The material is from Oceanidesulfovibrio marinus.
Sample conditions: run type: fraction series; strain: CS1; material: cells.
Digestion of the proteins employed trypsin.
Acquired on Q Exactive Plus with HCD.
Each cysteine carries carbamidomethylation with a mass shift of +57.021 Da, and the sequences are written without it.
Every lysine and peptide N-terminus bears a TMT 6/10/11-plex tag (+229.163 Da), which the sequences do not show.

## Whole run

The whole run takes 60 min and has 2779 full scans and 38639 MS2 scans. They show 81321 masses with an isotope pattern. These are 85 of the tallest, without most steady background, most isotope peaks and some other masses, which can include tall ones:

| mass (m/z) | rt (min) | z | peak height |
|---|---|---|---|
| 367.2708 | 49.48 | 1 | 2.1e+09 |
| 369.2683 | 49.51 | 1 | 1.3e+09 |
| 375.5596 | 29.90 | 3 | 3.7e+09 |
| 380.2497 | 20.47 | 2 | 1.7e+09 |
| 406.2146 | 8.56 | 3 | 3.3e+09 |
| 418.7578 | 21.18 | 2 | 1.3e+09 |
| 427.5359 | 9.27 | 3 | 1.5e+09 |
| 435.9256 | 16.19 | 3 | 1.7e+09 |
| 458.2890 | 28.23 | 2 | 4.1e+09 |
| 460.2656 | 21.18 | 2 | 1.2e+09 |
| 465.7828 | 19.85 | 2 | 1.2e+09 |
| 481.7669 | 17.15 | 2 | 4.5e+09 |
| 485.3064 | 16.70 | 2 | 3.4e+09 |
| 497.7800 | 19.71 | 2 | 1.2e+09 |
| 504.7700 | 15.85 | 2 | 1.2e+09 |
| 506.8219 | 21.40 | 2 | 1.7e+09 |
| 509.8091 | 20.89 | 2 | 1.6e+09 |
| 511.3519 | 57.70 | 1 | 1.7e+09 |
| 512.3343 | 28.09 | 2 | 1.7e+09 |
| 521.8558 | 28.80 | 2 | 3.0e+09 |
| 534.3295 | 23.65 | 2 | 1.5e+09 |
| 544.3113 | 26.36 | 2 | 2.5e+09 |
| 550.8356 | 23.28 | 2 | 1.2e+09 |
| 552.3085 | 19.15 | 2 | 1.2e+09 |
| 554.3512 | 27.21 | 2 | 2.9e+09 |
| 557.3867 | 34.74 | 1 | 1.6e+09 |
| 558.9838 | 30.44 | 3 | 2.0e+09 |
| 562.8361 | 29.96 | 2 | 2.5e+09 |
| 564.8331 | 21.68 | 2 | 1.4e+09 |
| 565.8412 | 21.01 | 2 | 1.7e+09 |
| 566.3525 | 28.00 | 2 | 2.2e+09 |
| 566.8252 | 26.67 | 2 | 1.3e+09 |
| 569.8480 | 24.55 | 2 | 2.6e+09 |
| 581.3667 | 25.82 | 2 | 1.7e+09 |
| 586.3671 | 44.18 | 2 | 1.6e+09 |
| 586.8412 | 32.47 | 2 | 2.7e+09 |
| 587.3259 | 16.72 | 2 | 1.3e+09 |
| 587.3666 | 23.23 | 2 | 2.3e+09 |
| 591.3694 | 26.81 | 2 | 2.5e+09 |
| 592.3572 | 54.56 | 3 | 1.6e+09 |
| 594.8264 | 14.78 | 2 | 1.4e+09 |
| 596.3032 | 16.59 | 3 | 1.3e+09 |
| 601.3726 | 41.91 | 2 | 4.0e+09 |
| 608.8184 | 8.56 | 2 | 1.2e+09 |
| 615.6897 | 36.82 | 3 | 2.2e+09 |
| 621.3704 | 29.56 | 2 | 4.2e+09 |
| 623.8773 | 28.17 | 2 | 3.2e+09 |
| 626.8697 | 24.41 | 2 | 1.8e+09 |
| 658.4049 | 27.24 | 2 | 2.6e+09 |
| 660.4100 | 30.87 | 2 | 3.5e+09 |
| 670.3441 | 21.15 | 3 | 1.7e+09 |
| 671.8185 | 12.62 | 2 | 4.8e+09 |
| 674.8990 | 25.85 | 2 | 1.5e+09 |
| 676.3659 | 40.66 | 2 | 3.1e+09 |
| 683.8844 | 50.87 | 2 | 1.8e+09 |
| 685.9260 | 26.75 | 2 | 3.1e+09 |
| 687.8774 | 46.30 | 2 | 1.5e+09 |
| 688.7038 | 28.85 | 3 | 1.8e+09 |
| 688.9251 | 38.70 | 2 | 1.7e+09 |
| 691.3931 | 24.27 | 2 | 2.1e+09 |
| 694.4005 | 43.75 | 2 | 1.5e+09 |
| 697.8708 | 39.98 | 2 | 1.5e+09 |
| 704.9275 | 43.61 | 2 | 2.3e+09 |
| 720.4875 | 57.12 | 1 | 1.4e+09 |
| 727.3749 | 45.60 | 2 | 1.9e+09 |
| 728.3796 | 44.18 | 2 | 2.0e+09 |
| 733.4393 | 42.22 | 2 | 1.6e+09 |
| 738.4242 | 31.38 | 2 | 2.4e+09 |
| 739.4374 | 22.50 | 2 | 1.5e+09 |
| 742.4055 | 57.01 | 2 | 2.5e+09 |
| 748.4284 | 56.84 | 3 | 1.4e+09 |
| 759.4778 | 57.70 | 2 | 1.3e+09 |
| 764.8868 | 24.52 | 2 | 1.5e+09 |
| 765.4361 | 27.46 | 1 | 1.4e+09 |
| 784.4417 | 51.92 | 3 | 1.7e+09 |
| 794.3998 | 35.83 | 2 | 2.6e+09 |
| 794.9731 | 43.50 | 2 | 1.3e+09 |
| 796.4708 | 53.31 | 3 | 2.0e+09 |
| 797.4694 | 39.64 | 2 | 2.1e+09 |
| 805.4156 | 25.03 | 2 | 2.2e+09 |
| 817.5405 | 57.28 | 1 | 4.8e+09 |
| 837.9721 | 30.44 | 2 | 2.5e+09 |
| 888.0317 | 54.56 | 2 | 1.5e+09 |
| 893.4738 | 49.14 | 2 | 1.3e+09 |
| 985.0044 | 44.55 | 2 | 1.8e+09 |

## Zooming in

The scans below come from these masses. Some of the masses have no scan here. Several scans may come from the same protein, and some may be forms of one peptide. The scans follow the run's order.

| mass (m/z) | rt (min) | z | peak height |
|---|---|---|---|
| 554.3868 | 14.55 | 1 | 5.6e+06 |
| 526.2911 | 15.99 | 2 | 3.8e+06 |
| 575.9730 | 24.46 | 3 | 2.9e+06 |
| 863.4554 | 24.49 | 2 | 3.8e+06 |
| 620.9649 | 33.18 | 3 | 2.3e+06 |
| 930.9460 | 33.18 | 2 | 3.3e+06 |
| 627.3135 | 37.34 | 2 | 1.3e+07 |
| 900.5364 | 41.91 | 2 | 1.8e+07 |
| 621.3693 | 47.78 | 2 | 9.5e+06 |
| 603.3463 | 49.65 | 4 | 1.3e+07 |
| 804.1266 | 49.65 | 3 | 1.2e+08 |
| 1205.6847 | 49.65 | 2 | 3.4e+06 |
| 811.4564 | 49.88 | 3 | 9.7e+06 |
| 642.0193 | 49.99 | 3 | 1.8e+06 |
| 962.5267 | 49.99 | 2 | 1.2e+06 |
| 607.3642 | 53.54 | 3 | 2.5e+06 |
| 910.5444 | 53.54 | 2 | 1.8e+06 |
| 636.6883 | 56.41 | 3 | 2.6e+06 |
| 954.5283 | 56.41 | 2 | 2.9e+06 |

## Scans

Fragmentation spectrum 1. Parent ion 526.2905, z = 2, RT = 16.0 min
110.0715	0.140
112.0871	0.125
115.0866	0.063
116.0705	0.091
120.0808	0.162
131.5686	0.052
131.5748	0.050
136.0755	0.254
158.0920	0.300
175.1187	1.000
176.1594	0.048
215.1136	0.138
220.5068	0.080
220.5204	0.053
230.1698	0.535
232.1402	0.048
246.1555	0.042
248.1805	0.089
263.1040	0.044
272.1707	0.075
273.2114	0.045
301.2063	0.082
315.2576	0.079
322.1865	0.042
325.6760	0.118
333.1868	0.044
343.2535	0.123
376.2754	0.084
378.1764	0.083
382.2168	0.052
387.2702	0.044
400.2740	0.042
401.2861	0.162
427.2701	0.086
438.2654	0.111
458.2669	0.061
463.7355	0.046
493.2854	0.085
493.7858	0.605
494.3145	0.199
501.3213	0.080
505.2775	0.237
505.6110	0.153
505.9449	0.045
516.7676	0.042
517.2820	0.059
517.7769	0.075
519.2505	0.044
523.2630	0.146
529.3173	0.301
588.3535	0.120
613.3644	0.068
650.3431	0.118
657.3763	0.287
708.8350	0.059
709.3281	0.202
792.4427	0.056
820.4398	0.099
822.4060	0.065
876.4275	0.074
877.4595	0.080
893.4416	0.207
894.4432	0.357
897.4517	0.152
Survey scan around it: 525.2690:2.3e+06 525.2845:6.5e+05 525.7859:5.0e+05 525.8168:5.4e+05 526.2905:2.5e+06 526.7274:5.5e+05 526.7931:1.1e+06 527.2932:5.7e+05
Call: LGEQYGR
Posterior probability: 99%
Other contenders: -
Protein: NAD(P)/FAD-dependent oxidoreductase (E8L03_08890, A0ABX6NHF3)
Identified fragments: imm R-NH3 112.0871; imm Y 136.0755; y1-NH3+ 158.0920; y1+ 175.1187; y2-NH3+ 215.1136; intact tag 230.1698; y2+ 232.1402; a1+ 315.2576; b1+ 343.2535; y3-NH3+ 378.1764; b2+ 400.2740; a3+ 501.3213; precursor-H2O++ 517.2820; precursor-NH3++ 517.7769; y4+ 523.2630; b3+ 529.3173; b4+ 657.3763; y6+ 709.3281; a5+ 792.4427; b5+ 820.4398; b6+ 877.4595

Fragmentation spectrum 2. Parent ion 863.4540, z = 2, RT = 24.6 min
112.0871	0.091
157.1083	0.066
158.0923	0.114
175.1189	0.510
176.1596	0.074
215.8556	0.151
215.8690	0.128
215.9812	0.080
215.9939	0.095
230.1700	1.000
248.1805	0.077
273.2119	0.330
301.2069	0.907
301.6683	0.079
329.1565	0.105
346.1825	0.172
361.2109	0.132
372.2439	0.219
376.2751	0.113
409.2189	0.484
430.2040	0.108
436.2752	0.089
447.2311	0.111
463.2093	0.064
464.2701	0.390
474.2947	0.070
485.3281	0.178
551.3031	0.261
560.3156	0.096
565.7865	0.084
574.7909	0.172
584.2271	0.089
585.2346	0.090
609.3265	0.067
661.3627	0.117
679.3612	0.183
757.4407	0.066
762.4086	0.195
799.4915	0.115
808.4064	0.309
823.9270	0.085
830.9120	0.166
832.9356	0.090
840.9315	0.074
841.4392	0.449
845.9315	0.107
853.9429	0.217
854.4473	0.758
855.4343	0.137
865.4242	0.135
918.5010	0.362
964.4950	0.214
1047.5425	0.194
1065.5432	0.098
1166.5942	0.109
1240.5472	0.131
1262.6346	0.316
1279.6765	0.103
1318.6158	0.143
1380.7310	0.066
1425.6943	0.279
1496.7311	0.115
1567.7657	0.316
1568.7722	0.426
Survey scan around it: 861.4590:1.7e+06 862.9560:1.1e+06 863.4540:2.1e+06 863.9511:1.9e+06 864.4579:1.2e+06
Call: AYSQEGVTTLTGGGR
Posterior probability: 99%
Other contenders: -
Protein: NAD(P)/FAD-dependent oxidoreductase (E8L03_08890, A0ABX6NHF3)
Identified fragments: imm R-NH3 112.0871; y1-H2O+ 157.1083; y1-NH3+ 158.0923; y1+ 175.1189; intact tag 230.1700; a1+ 273.2119; b1+ 301.2069; y4-NH3+ 329.1565; y4+ 346.1825; y5-NH3+ 430.2040; a2+ 436.2752; y5+ 447.2311; b2+ 464.2701; b3+ 551.3031; y6+ 560.3156; y7+ 661.3627; b4+ 679.3612; y8+ 762.4086; b5+ 808.4064; precursor-H2O++ 854.4473; b6+ 865.4242; y10+ 918.5010; b7+ 964.4950; y11+ 1047.5425; b8+ 1065.5432; b9+ 1166.5942; y13+ 1262.6346; b10+ 1279.6765; b11+ 1380.7310; y14+ 1425.6943

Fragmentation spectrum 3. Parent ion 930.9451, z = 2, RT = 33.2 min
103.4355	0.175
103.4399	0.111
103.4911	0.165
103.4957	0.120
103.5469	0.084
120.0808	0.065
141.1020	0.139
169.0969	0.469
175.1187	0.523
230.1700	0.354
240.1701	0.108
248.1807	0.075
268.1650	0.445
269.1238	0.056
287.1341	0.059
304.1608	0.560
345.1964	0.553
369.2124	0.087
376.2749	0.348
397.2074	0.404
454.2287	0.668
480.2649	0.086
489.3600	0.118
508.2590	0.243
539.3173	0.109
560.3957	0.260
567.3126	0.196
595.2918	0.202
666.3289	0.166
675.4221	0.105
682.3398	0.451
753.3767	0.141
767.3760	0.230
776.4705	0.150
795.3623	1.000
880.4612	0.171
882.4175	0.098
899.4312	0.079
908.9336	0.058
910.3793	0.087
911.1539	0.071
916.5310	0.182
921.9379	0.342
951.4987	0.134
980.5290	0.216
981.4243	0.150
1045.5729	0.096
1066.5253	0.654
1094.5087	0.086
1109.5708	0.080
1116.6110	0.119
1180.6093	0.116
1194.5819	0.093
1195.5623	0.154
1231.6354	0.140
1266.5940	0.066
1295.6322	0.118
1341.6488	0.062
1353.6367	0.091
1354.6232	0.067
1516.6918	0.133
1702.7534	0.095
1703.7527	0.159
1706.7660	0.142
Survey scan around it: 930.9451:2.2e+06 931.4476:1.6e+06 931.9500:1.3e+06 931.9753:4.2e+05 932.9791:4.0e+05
Call: DYSATLADGAFSEER
Posterior probability: 99%
Other contenders: -
Protein: DUF2239 family protein (E8L03_08540, A0ABX6NGY8)
Identified fragments: imm F 120.0808; y1+ 175.1187; intact tag 230.1700; y2-NH3+ 287.1341; y2+ 304.1608; b1+ 345.1964; a2+ 480.2649; b2+ 508.2590; b3+ 595.2918; b4+ 666.3289; b5+ 767.3760; y7+ 795.3623; b6+ 880.4612; precursor-H2O++ 921.9379; b7+ 951.4987; y9+ 981.4243; b8+ 1066.5253; y10+ 1094.5087; b10+ 1194.5819; y11+ 1195.5623; y12+ 1266.5940; b11+ 1341.6488; y13+ 1353.6367; y14+ 1516.6918

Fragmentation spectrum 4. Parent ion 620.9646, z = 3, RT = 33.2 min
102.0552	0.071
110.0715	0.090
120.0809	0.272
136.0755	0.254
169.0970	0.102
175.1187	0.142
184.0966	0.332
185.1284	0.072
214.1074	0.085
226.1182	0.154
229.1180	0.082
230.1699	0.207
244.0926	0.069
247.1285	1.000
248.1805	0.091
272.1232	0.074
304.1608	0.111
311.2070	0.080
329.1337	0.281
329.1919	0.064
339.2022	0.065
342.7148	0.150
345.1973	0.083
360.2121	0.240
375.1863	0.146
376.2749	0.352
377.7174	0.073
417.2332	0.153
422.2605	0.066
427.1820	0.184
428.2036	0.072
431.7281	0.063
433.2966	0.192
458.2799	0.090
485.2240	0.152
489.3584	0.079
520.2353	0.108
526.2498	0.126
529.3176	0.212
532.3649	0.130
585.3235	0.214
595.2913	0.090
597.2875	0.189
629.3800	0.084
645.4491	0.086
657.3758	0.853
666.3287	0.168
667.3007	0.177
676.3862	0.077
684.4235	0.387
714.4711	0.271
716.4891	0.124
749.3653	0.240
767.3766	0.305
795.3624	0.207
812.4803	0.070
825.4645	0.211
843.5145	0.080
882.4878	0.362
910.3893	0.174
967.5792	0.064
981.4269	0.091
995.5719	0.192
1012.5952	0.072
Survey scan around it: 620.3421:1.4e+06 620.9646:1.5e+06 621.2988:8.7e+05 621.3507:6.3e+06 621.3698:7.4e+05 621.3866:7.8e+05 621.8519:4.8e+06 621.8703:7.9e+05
The same neutral mass as scan 3, in a different charge state and at about the same time. Shared peaks include that scan's b1+, b3+, b4+, b5+, y1+, y2+, y7+ and y9+.
Call: DYSATLADGAFSEER
Posterior probability: 99%
Other contenders: -
Protein: DUF2239 family protein (E8L03_08540, A0ABX6NGY8)
Identified fragments: imm E 102.0552; imm F 120.0809; imm Y 136.0755; y1+ 175.1187; intact tag 230.1699; int. ADG 244.0926; y2+ 304.1608; b1+ 345.1973; y4+ 520.2353; b3+ 595.2913; b4+ 666.3287; y5+ 667.3007; b5-H2O+ 749.3653; b5+ 767.3766; y7+ 795.3624; y8+ 910.3893; y9+ 981.4269

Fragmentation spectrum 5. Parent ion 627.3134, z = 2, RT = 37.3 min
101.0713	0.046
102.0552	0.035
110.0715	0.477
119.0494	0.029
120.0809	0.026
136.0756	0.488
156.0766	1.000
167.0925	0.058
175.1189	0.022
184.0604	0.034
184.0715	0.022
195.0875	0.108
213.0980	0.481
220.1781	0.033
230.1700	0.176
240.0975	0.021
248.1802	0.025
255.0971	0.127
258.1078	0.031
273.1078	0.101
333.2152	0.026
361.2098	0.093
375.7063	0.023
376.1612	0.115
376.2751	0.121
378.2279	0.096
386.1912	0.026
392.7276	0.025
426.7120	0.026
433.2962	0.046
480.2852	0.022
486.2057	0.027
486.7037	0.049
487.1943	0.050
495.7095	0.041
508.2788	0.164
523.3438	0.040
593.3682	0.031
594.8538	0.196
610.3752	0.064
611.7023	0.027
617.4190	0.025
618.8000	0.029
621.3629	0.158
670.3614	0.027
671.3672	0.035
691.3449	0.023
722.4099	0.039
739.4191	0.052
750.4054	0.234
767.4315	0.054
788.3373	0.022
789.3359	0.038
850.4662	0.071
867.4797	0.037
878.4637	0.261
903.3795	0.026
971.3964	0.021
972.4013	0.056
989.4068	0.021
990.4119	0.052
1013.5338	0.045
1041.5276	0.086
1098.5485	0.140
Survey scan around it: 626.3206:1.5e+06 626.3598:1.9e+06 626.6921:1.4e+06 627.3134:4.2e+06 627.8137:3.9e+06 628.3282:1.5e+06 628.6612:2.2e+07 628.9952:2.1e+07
Call: MFLEQYGH
Posterior probability: 99%
Other contenders: -
Protein: histidine kinase (E8L03_18390, A0ABX6NKW9)
Identified fragments: imm Q 101.0713; imm E 102.0552; imm H 110.0715; imm F 120.0809; imm Y 136.0756; y1+ 156.0766; y2-H2O+ 195.0875; y2+ 213.0980; intact tag 230.1700; int. EQ-H2O 240.0975; int. EQ 258.1078; a1+ 333.2152; b1+ 361.2098; y3+ 376.1612; a2+ 480.2852; y4-H2O+ 486.2057; y4-NH3+ 487.1943; b2+ 508.2788; a3+ 593.3682; precursor-NH3++ 618.8000; b3+ 621.3629; a4+ 722.4099; b4+ 750.4054; a5+ 850.4662; b5+ 878.4637; a6+ 1013.5338; b6+ 1041.5276; b7+ 1098.5485

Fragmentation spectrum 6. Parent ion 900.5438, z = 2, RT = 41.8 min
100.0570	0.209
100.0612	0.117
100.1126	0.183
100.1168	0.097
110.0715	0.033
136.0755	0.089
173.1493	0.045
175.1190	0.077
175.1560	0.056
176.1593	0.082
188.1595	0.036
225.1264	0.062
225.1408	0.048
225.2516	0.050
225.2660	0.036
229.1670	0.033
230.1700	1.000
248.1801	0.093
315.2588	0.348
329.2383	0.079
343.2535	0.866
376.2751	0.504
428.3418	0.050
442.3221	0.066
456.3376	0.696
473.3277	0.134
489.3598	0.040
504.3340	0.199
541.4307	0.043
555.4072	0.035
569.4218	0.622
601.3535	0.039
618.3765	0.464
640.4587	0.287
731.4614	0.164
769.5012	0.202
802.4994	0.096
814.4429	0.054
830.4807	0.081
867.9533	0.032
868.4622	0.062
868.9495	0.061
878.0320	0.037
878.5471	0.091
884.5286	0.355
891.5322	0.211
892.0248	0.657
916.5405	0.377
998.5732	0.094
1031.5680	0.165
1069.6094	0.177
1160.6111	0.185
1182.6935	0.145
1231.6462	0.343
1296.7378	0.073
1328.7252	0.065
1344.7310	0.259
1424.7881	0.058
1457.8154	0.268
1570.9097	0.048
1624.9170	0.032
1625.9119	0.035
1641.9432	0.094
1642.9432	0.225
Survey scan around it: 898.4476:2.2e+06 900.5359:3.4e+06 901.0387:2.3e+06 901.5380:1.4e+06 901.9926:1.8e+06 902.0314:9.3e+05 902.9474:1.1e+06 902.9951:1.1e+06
Call: ILLAEDNAINQK
Posterior probability: 90%
Other contenders: -
Protein: histidine kinase (E8L03_18390, A0ABX6NKW9)
Identified fragments: intact tag 230.1700; a1+ 315.2588; b1+ 343.2535; y1+ 376.2751; a2+ 428.3418; b2+ 456.3376; y2+ 504.3340; a3+ 541.4307; b3+ 569.4218; y3-NH3+ 601.3535; y3+ 618.3765; b4+ 640.4587; y4+ 731.4614; b5+ 769.5012; y5+ 802.4994; b6+ 884.5286; precursor-H2O++ 891.5322; precursor-NH3++ 892.0248; y6+ 916.5405; b7+ 998.5732; y7+ 1031.5680; b8+ 1069.6094; y8+ 1160.6111; b9+ 1182.6935; y9+ 1231.6462; b10+ 1296.7378; y10+ 1344.7310; b11+ 1424.7881; y11+ 1457.8154

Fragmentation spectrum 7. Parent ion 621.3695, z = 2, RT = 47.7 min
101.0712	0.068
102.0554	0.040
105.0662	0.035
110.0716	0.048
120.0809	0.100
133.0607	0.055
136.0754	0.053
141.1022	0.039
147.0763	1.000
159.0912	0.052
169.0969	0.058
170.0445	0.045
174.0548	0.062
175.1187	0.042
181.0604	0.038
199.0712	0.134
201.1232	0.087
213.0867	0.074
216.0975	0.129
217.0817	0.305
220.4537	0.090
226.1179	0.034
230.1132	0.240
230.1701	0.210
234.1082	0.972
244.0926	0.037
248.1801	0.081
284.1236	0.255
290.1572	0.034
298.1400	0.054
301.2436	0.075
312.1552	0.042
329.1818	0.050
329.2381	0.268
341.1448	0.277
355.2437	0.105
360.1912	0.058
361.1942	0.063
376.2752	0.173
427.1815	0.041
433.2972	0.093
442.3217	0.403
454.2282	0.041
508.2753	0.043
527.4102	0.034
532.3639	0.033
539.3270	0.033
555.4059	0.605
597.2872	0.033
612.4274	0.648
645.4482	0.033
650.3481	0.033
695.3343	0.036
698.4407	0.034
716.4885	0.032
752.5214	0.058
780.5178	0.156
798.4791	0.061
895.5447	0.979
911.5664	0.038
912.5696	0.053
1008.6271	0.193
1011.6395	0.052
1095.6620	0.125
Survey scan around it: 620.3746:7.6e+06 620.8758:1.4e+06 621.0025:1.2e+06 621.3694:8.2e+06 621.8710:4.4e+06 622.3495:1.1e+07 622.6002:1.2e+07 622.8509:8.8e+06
Call: VLLGPADLSQ
Posterior probability: 99%
Other contenders: -
Protein: NAD(P)/FAD-dependent oxidoreductase (E8L03_08890, A0ABX6NHF3)
Identified fragments: imm Q 101.0712; int. PA-CO 141.1022; y1+ 147.0763; int. PA 169.0969; int. LS 201.1232; y2-H2O+ 216.0975; y2-NH3+ 217.0817; int. GPA 226.1179; intact tag 230.1701; y2+ 234.1082; int. PAD 284.1236; a1+ 301.2436; y3-H2O+ 329.1818; b1+ 329.2381; int. GPAD 341.1448; b2+ 442.3217; a3+ 527.4102; b3+ 555.4059; b4+ 612.4274; a6+ 752.5214; b6+ 780.5178; b7+ 895.5447; b8+ 1008.6271; b9+ 1095.6620

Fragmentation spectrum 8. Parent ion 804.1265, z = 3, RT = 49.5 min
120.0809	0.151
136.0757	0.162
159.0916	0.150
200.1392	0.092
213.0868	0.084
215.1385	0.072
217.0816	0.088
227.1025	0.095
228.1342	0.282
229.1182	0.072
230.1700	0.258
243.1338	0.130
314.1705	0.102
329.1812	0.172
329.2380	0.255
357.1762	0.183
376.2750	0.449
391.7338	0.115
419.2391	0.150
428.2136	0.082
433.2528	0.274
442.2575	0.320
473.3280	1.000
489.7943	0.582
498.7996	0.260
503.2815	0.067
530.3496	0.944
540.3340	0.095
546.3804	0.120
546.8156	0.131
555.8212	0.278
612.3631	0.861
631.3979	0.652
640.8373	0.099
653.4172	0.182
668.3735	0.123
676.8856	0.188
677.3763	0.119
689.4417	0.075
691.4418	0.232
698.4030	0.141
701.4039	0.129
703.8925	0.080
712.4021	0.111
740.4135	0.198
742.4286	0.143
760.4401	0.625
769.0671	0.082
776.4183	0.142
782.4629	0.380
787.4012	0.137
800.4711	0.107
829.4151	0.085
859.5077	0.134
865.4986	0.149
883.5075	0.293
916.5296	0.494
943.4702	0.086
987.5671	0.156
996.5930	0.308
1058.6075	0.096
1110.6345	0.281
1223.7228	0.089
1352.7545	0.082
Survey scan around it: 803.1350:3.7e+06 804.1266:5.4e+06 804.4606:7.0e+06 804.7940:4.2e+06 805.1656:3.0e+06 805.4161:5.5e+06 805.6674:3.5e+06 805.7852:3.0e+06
Call: VPNIETLNLEAAGVETGPK
Posterior probability: 99%
Other contenders: -
Protein: NAD(P)/FAD-dependent oxidoreductase (E8L03_08890, A0ABX6NHF3)
Identified fragments: int. NI-CO 200.1392; int. TL 215.1385; int. NI 228.1342; int. VE 229.1182; intact tag 230.1700; int. IE 243.1338; int. LEA 314.1705; int. TLN 329.1812; b1+ 329.2380; int. NIE 357.1762; y1+ 376.2750; int. NLEA 428.2136; y2+ 473.3280; y3+ 530.3496; b3+ 540.3340; y4+ 631.3979; b4+ 653.4172; y5-H2O+ 742.4286; y5+ 760.4401; b5+ 782.4629; y6+ 859.5077; b6-H2O+ 865.4986; b6+ 883.5075; y7+ 916.5296; y8+ 987.5671; b7+ 996.5930; y9+ 1058.6075; b8+ 1110.6345; b9+ 1223.7228; b10+ 1352.7545

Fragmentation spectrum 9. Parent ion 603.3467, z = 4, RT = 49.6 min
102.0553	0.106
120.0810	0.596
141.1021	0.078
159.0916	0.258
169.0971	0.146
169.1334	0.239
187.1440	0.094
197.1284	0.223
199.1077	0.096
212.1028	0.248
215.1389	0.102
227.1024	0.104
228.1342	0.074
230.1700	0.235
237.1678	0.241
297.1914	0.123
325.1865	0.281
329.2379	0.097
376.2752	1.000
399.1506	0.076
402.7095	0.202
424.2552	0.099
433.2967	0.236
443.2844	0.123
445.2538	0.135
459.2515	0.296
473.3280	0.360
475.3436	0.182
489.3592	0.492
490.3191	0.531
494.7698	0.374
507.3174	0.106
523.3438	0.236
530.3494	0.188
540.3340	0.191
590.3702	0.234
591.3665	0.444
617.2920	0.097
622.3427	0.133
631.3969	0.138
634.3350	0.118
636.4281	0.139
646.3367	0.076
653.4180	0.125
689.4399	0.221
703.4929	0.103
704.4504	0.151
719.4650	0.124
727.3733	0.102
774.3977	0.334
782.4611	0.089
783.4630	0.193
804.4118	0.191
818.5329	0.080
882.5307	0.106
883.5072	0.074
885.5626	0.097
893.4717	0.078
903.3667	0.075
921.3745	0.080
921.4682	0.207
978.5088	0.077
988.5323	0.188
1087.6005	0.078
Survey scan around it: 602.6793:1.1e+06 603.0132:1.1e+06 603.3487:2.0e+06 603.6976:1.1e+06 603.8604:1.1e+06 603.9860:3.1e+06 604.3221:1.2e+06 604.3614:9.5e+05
Same neutral mass as scan 8, in a different charge state and at about the same time. Shared peaks include scan 8's b3+, b4+, b5+, b6+, y1+, y2+, y3+ and y4+.
Call: VPNIETLNLEAAGVETGPK
Posterior probability: 99%
Other contenders: -
Protein: NAD(P)/FAD-dependent oxidoreductase (E8L03_08890, A0ABX6NHF3)
Identified fragments: imm E 102.0553; int. AGV 228.1342; intact tag 230.1700; y2++ 237.1678; int. PNI 325.1865; b1+ 329.2379; y1+ 376.2752; y2+ 473.3280; y3+ 530.3494; b3+ 540.3340; y4+ 631.3969; b4+ 653.4180; b5+ 782.4611; b6+ 883.5072

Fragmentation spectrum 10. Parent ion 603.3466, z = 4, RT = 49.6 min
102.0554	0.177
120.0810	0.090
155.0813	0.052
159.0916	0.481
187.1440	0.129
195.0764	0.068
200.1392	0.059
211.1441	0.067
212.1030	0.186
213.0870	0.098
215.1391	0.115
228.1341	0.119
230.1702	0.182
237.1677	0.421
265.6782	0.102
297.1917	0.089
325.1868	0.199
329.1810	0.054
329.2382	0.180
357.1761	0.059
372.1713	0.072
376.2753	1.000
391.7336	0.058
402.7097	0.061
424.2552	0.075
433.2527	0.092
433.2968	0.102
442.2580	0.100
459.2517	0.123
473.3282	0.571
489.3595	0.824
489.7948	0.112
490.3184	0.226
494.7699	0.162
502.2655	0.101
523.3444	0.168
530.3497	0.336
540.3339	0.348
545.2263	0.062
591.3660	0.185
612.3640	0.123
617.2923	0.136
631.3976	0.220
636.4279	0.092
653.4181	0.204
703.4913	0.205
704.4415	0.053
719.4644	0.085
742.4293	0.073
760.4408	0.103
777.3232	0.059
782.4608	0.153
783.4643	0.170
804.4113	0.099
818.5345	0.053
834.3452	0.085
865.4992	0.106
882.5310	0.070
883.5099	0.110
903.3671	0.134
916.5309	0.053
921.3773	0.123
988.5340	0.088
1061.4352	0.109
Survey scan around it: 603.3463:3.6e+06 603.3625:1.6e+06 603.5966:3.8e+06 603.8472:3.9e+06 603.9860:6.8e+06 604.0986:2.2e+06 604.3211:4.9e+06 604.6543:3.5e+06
The same neutral mass as scan 8, at another charge and at about the same time. Shared peaks include scan 8's b5+, b6+, y1+, y2+, y3+, y4+, y5+ and y7+.
Call: VPNIETLNLEAAGVETGPK
Posterior probability: 99%
Other contenders: -
Protein: NAD(P)/FAD-dependent oxidoreductase (E8L03_08890, A0ABX6NHF3)
Identified fragments: imm E 102.0554; int. AGV 228.1341; intact tag 230.1702; y2++ 237.1677; y3++ 265.6782; int. PNI 325.1868; int. TLN 329.1810; b1+ 329.2382; int. NIE 357.1761; y1+ 376.2753; y2+ 473.3282; y3+ 530.3497; b3+ 540.3339; y4+ 631.3976; b4+ 653.4181; y5-H2O+ 742.4293; y5+ 760.4408; b5+ 782.4608; b6-H2O+ 865.4992; b6+ 883.5099; y7+ 916.5309

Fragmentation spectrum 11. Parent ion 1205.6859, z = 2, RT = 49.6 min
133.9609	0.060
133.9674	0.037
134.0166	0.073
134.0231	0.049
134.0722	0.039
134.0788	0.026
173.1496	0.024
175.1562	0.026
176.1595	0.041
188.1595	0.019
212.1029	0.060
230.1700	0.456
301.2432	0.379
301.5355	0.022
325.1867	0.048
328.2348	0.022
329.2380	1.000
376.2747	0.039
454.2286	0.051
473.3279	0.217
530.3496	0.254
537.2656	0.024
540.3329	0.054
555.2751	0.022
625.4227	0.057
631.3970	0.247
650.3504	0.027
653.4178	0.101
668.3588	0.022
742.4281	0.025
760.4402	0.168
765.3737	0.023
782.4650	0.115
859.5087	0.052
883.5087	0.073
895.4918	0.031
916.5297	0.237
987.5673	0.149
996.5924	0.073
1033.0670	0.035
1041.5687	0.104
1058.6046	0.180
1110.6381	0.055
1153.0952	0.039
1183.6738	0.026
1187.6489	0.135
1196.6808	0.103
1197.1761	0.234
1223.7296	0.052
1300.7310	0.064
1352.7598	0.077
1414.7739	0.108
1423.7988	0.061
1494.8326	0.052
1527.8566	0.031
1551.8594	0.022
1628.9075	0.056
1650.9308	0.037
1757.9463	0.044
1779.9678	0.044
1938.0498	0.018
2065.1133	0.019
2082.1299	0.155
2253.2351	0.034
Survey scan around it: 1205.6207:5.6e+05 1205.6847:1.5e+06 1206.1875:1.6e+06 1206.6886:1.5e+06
Same neutral mass as scan 10, in a different charge state and at about the same time. The peaks in common include scan 10's b5+, b6+, y1+, y2+, y3+, y4+, y5+ and y7+.
Call: VPNIETLNLEAAGVETGPK
Posterior probability: 99%
Other contenders: -
Protein: NAD(P)/FAD-dependent oxidoreductase (E8L03_08890, A0ABX6NHF3)
Identified fragments: int. PN 212.1029; intact tag 230.1700; a1+ 301.2432; int. PNI 325.1867; b1+ 329.2380; y1+ 376.2747; int. PNIE 454.2286; y2+ 473.3279; y3+ 530.3496; b3+ 540.3329; int. PNIET 555.2751; a4+ 625.4227; y4+ 631.3970; b4+ 653.4178; int. PNIETL 668.3588; y5-H2O+ 742.4281; y5+ 760.4402; b5+ 782.4650; y6+ 859.5087; b6+ 883.5087; y7+ 916.5297; y8+ 987.5673; b7+ 996.5924; y18++ 1041.5687; y9+ 1058.6046; b8+ 1110.6381; y10+ 1187.6489; precursor-H2O++ 1196.6808; precursor-NH3++ 1197.1761; b9+ 1223.7296; y11+ 1300.7310; b10+ 1352.7598; y12+ 1414.7739; b11+ 1423.7988; b12+ 1494.8326; y13+ 1527.8566; b13+ 1551.8594; y14+ 1628.9075; b14+ 1650.9308; y15+ 1757.9463; b15+ 1779.9678; b17+ 1938.0498; y18-NH3+ 2065.1133; y18+ 2082.1299

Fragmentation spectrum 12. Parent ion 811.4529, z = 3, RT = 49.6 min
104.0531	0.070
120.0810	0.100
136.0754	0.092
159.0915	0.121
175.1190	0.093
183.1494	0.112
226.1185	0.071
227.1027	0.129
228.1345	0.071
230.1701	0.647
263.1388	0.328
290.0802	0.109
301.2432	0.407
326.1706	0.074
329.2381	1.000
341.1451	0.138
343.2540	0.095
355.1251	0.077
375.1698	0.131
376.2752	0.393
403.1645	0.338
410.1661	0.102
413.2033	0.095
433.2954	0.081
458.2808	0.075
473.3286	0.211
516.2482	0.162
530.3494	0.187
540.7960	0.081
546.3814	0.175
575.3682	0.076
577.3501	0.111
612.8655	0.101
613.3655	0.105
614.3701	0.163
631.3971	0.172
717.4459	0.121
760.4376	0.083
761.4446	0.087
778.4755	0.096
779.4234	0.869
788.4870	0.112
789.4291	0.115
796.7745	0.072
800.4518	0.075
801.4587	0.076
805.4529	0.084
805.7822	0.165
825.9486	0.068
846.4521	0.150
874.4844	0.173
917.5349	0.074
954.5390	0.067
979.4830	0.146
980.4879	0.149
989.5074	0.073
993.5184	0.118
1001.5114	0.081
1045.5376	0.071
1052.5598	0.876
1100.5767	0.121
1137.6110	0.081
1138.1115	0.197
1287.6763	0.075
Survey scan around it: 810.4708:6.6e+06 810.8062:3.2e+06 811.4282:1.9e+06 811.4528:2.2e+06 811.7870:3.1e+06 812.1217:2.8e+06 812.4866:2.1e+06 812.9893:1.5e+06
Call: VPNIETLNLEAAGVETGPK and a sodium ion in place of a proton (+21.982 Da), position not fixed by the fragments
Posterior probability: 40%
Other contenders: something unlisted [60%]
Protein: NAD(P)/FAD-dependent oxidoreductase (E8L03_08890, A0ABX6NHF3), if the peptide is right
Identified fragments: int. AGV 228.1345; intact tag 230.1701; a1+ 301.2432; b1+ 329.2381; y1+ 376.2752; y2+ 473.3286; y3+ 530.3494; y4-NH3+ 614.3701; y4+ 631.3971; y5+ 760.4376; precursor-H2O+++ 805.4529; precursor-NH3+++ 805.7822; y14++ 825.9486; y18++ 1052.5598

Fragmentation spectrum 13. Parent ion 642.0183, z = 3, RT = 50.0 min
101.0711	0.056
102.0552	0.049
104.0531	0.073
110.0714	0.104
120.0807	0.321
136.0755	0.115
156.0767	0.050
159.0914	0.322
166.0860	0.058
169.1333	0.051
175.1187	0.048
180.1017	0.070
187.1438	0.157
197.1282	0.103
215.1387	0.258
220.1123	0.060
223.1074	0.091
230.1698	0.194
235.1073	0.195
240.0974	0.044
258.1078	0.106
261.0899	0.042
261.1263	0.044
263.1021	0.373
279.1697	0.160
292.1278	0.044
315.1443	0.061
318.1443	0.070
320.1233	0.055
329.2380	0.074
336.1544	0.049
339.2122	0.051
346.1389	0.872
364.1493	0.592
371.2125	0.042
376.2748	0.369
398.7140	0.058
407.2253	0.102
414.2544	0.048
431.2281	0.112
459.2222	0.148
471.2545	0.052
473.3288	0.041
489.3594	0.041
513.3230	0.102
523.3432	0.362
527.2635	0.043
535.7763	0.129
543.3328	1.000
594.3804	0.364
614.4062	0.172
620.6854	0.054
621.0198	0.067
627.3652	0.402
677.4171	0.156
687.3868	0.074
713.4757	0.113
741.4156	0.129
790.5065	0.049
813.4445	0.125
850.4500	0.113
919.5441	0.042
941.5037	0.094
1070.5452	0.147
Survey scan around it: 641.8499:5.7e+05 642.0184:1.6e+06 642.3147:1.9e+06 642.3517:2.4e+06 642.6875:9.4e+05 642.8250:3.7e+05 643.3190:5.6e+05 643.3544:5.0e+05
Call: PSVNWQELM(ox)AFK
Posterior probability: 99%
Other contenders: -
Protein: NAD(P)/FAD-dependent oxidoreductase (E8L03_08890, A0ABX6NHF3)
Identified fragments: imm Q 101.0711; imm E 102.0552; imm M 104.0531; imm F 120.0807; imm W 159.0914; intact tag 230.1698; y4-CH4SO++ 339.2122; y4++ 371.2125; y1+ 376.2748; b2+ 414.2544; b3+ 513.3230; y2+ 523.3432; y3+ 594.3804; precursor-CH4SO+++ 620.6854; precursor-CH4SO+++ iso1 621.0198; b4+ 627.3652; y4-CH4SO+ 677.4171; y4+ 741.4156; y5-CH4SO+ 790.5065; b5+ 813.4445; y6-CH4SO+ 919.5441; b6+ 941.5037; b7+ 1070.5452

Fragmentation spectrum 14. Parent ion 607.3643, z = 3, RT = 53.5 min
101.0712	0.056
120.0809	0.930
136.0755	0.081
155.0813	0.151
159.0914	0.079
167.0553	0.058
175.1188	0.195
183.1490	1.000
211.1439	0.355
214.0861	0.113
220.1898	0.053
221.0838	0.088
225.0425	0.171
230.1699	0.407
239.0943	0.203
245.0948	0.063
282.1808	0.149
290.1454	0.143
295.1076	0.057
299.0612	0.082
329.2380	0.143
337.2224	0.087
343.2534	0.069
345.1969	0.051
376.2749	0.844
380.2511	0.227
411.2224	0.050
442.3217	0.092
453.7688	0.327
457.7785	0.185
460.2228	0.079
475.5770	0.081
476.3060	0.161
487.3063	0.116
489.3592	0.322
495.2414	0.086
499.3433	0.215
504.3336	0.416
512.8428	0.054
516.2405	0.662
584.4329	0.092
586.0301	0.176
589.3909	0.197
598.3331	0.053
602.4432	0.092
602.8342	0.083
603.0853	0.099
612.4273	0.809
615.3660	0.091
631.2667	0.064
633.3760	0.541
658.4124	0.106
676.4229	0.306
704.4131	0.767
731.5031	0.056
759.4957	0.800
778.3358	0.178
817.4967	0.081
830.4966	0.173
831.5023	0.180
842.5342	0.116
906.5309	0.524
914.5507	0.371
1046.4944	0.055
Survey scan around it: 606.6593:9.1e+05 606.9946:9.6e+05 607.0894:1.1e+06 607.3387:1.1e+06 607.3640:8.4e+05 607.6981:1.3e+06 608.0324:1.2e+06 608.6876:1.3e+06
Call: LVGIFM(ox)PLAEQK
Posterior probability: 99%
Other contenders: -
Protein: histidine kinase (E8L03_18390, A0ABX6NKW9)
Identified fragments: imm Q 101.0712; imm F 120.0809; int. PL-CO 183.1490; int. PL 211.1439; intact tag 230.1699; int. M(ox)P 245.0948; int. PLA 282.1808; b1+ 343.2534; y1+ 376.2749; int. PLAE 411.2224; b2+ 442.3217; y6++ 457.7785; y2-NH3+ 487.3063; b3+ 499.3433; y2+ 504.3336; a4+ 584.4329; precursor-CH4SO+++ 586.0301; b4+ 612.4273; y3-H2O+ 615.3660; y3+ 633.3760; y4+ 704.4131; a5+ 731.5031; b5+ 759.4957; y5+ 817.4967; b6-CH4SO+ 842.5342; b6+ 906.5309; y6+ 914.5507
Probable second peptide in the scan: VFLSPGPIFDPEDR, 3+, precursor 606.66. Ions: y1+ 175.1188; y2+ 290.1454; b2+ 476.3060; y4+ 516.2405; b3+ 589.3909; y5+ 631.2667; b4+ 676.4229; y6+ 778.3358; b6+ 830.4966

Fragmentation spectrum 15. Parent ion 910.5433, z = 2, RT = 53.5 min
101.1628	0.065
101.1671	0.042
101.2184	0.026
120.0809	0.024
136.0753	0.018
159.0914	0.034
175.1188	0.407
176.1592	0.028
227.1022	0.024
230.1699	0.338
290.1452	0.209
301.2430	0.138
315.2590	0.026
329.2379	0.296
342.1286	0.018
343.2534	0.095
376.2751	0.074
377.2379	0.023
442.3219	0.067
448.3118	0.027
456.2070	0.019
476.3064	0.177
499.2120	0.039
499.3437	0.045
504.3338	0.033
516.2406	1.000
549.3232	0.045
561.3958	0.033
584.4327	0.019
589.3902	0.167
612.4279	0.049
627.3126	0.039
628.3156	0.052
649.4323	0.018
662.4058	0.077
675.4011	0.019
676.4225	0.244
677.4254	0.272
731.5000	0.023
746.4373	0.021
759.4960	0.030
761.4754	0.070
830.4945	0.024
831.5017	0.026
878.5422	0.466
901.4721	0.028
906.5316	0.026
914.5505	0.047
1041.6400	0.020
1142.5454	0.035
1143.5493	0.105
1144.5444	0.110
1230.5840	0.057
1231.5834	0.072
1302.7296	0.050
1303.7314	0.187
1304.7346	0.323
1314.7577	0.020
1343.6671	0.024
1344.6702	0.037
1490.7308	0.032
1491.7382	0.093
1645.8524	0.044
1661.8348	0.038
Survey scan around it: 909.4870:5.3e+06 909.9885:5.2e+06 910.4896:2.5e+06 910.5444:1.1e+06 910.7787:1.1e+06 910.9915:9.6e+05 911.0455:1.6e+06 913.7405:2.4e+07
The same neutral mass as scan 14, at another charge and at about the same time. Shared peaks include that scan's b2+, b3+, b4+, b5+, b6+, y1+, y2+ and y6+.
Call: LVGIFM(ox)PLAEQK
Posterior probability: 99%
Other contenders: -
Protein: histidine kinase (E8L03_18390, A0ABX6NKW9)
Identified fragments: imm F 120.0809; intact tag 230.1699; a1+ 315.2590; b1+ 343.2534; y1+ 376.2751; b2+ 442.3219; b3+ 499.3437; y2+ 504.3338; a4+ 584.4327; b4+ 612.4279; a5+ 731.5000; b5+ 759.4960; a6+ 878.5422; b6+ 906.5316; y6+ 914.5505; y9-H2O+ 1303.7314; y10-CH4SO+ 1314.7577
Probable second peptide in the scan: VFLSPGPIFDPEDR, 2+, precursor 909.49. Ions: y1+ 175.1188; y2+ 290.1452; b2+ 476.3064; y4+ 516.2406; b3+ 589.3902; b4+ 676.4225; b6+ 830.4945; y10+ 1142.5454; b10+ 1302.7296

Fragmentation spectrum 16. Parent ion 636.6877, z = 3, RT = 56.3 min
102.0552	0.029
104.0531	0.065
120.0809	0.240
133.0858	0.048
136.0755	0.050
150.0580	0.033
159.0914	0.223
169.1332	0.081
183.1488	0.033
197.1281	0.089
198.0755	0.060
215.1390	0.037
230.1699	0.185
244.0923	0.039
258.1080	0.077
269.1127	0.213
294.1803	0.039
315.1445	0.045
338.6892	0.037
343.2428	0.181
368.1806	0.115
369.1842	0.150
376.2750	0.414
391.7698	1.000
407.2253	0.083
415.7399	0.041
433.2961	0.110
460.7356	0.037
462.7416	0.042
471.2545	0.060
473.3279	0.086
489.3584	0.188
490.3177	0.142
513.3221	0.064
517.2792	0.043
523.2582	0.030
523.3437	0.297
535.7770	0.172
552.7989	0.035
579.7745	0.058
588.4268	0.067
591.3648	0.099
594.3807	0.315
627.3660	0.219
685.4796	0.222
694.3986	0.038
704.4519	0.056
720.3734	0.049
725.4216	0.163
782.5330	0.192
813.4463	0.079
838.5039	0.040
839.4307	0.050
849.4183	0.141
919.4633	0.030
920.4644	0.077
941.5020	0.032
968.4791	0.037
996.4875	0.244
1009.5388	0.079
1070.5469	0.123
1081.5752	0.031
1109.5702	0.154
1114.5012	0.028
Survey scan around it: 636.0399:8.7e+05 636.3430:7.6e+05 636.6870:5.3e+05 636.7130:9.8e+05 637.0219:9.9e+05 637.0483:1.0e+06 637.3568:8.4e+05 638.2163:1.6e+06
Against scan 13, this peptide measures about 15.99 Da lighter. Shared peaks include that scan's b3+, b4+, b5+, b6+, b7+, y1+, y2+ and y3+. Moved by the same mass: that scan's y4+ to 725.4216.
Call: PSVNWQELMAFK
Posterior probability: 99%
Other contenders: -
Protein: NAD(P)/FAD-dependent oxidoreductase (E8L03_08890, A0ABX6NHF3)
Identified fragments: imm E 102.0552; imm M 104.0531; imm F 120.0809; imm W 159.0914; intact tag 230.1699; y1+ 376.2750; b3+ 513.3221; y2+ 523.3437; y3+ 594.3807; b4+ 627.3660; y4+ 725.4216; b5+ 813.4463; y5+ 838.5039; b6+ 941.5020; b7+ 1070.5469

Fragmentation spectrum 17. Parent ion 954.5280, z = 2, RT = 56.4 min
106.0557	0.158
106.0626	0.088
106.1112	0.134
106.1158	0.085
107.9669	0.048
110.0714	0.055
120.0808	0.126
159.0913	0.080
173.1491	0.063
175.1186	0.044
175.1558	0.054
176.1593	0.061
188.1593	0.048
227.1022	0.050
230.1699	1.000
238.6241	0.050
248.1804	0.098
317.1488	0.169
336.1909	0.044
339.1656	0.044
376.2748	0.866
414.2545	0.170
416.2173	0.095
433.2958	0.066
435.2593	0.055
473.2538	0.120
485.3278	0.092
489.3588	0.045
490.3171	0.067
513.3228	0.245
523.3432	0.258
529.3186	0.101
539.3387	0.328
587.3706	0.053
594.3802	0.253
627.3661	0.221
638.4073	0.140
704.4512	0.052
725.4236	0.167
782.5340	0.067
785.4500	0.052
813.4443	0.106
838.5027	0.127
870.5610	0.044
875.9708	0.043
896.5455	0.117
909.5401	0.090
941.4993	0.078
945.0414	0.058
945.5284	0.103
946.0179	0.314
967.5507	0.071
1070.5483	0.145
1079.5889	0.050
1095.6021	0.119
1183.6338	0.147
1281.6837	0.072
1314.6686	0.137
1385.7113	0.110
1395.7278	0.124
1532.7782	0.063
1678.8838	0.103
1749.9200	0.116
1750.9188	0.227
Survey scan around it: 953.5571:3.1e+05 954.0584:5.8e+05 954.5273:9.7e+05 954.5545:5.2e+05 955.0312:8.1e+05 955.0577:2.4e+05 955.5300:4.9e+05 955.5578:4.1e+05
The same neutral mass as scan 16, at another charge and at about the same time. The peaks in common include that scan's b5+, b6+, b7+, y1+, y2+, y3+, y4+ and y5+.
Call: PSVNWQELMAFK
Posterior probability: 99%
Other contenders: -
Protein: NAD(P)/FAD-dependent oxidoreductase (E8L03_08890, A0ABX6NHF3)
Identified fragments: imm F 120.0808; imm W 159.0913; intact tag 230.1699; y1+ 376.2748; b2+ 414.2545; a3+ 485.3278; b3+ 513.3228; y2+ 523.3432; y3+ 594.3802; b4+ 627.3661; y4+ 725.4236; a5+ 785.4500; b5+ 813.4443; y5+ 838.5027; b6+ 941.4993; precursor-H2O++ 945.5284; precursor-NH3++ 946.0179; y6+ 967.5507; b7+ 1070.5483; y7+ 1095.6021; b8+ 1183.6338; y8+ 1281.6837; b9+ 1314.6686; b10+ 1385.7113; y9+ 1395.7278; b11+ 1532.7782

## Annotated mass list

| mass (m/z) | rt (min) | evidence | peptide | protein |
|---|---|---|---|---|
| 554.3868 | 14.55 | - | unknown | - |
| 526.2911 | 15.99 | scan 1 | LGEQYGR | NAD(P)/FAD-dependent oxidoreductase (A0ABX6NHF3) |
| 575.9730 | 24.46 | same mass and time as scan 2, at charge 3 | AYSQEGVTTLTGGGR | NAD(P)/FAD-dependent oxidoreductase (A0ABX6NHF3) |
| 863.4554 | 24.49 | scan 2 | AYSQEGVTTLTGGGR | NAD(P)/FAD-dependent oxidoreductase (A0ABX6NHF3) |
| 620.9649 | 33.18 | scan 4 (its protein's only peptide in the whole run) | DYSATLADGAFSEER | DUF2239 family protein (A0ABX6NGY8) (rests on one peptide) |
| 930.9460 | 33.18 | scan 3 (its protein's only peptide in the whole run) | DYSATLADGAFSEER | DUF2239 family protein (A0ABX6NGY8) (rests on one peptide) |
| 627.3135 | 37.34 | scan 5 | MFLEQYGH | histidine kinase (A0ABX6NKW9) |
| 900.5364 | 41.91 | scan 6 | ILLAEDNAINQK | histidine kinase (A0ABX6NKW9) |
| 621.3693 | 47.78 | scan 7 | VLLGPADLSQ | NAD(P)/FAD-dependent oxidoreductase (A0ABX6NHF3) |
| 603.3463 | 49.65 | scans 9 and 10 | VPNIETLNLEAAGVETGPK | NAD(P)/FAD-dependent oxidoreductase (A0ABX6NHF3) |
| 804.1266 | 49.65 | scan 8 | VPNIETLNLEAAGVETGPK | NAD(P)/FAD-dependent oxidoreductase (A0ABX6NHF3) |
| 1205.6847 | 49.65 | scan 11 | VPNIETLNLEAAGVETGPK | NAD(P)/FAD-dependent oxidoreductase (A0ABX6NHF3) |
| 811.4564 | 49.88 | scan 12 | VPNIETLNLEAAGVETGPK, carrying a sodium ion in place of a proton (+21.982 Da) at an undetermined site (only a guess) | NAD(P)/FAD-dependent oxidoreductase (A0ABX6NHF3), if the peptide is right |
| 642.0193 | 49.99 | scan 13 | PSVNWQELM(ox)AFK | NAD(P)/FAD-dependent oxidoreductase (A0ABX6NHF3) |
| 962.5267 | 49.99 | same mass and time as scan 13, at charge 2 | PSVNWQELM(ox)AFK | NAD(P)/FAD-dependent oxidoreductase (A0ABX6NHF3) |
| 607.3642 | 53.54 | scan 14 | LVGIFM(ox)PLAEQK | histidine kinase (A0ABX6NKW9) |
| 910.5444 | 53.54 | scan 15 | LVGIFM(ox)PLAEQK | histidine kinase (A0ABX6NKW9) |
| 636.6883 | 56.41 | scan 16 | PSVNWQELMAFK | NAD(P)/FAD-dependent oxidoreductase (A0ABX6NHF3) |
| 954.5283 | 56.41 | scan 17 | PSVNWQELMAFK | NAD(P)/FAD-dependent oxidoreductase (A0ABX6NHF3) |

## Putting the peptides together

- Scans 1, 2, 7, 8, 9, 10, 11, 13, 16 and 17: 5 peptides of NAD(P)/FAD-dependent oxidoreductase (E8L03_08890, A0ABX6NHF3). These scans cover residues 77-86, 100-111, 125-139, 288-306 and 407-413 of its 475 residues. Scan 12 may belong here too.
- Scans 5, 6, 14 and 15: 3 peptides of histidine kinase (E8L03_18390, A0ABX6NKW9). These scans cover residues 299-310, 468-479 and 483-490 of its 587 residues.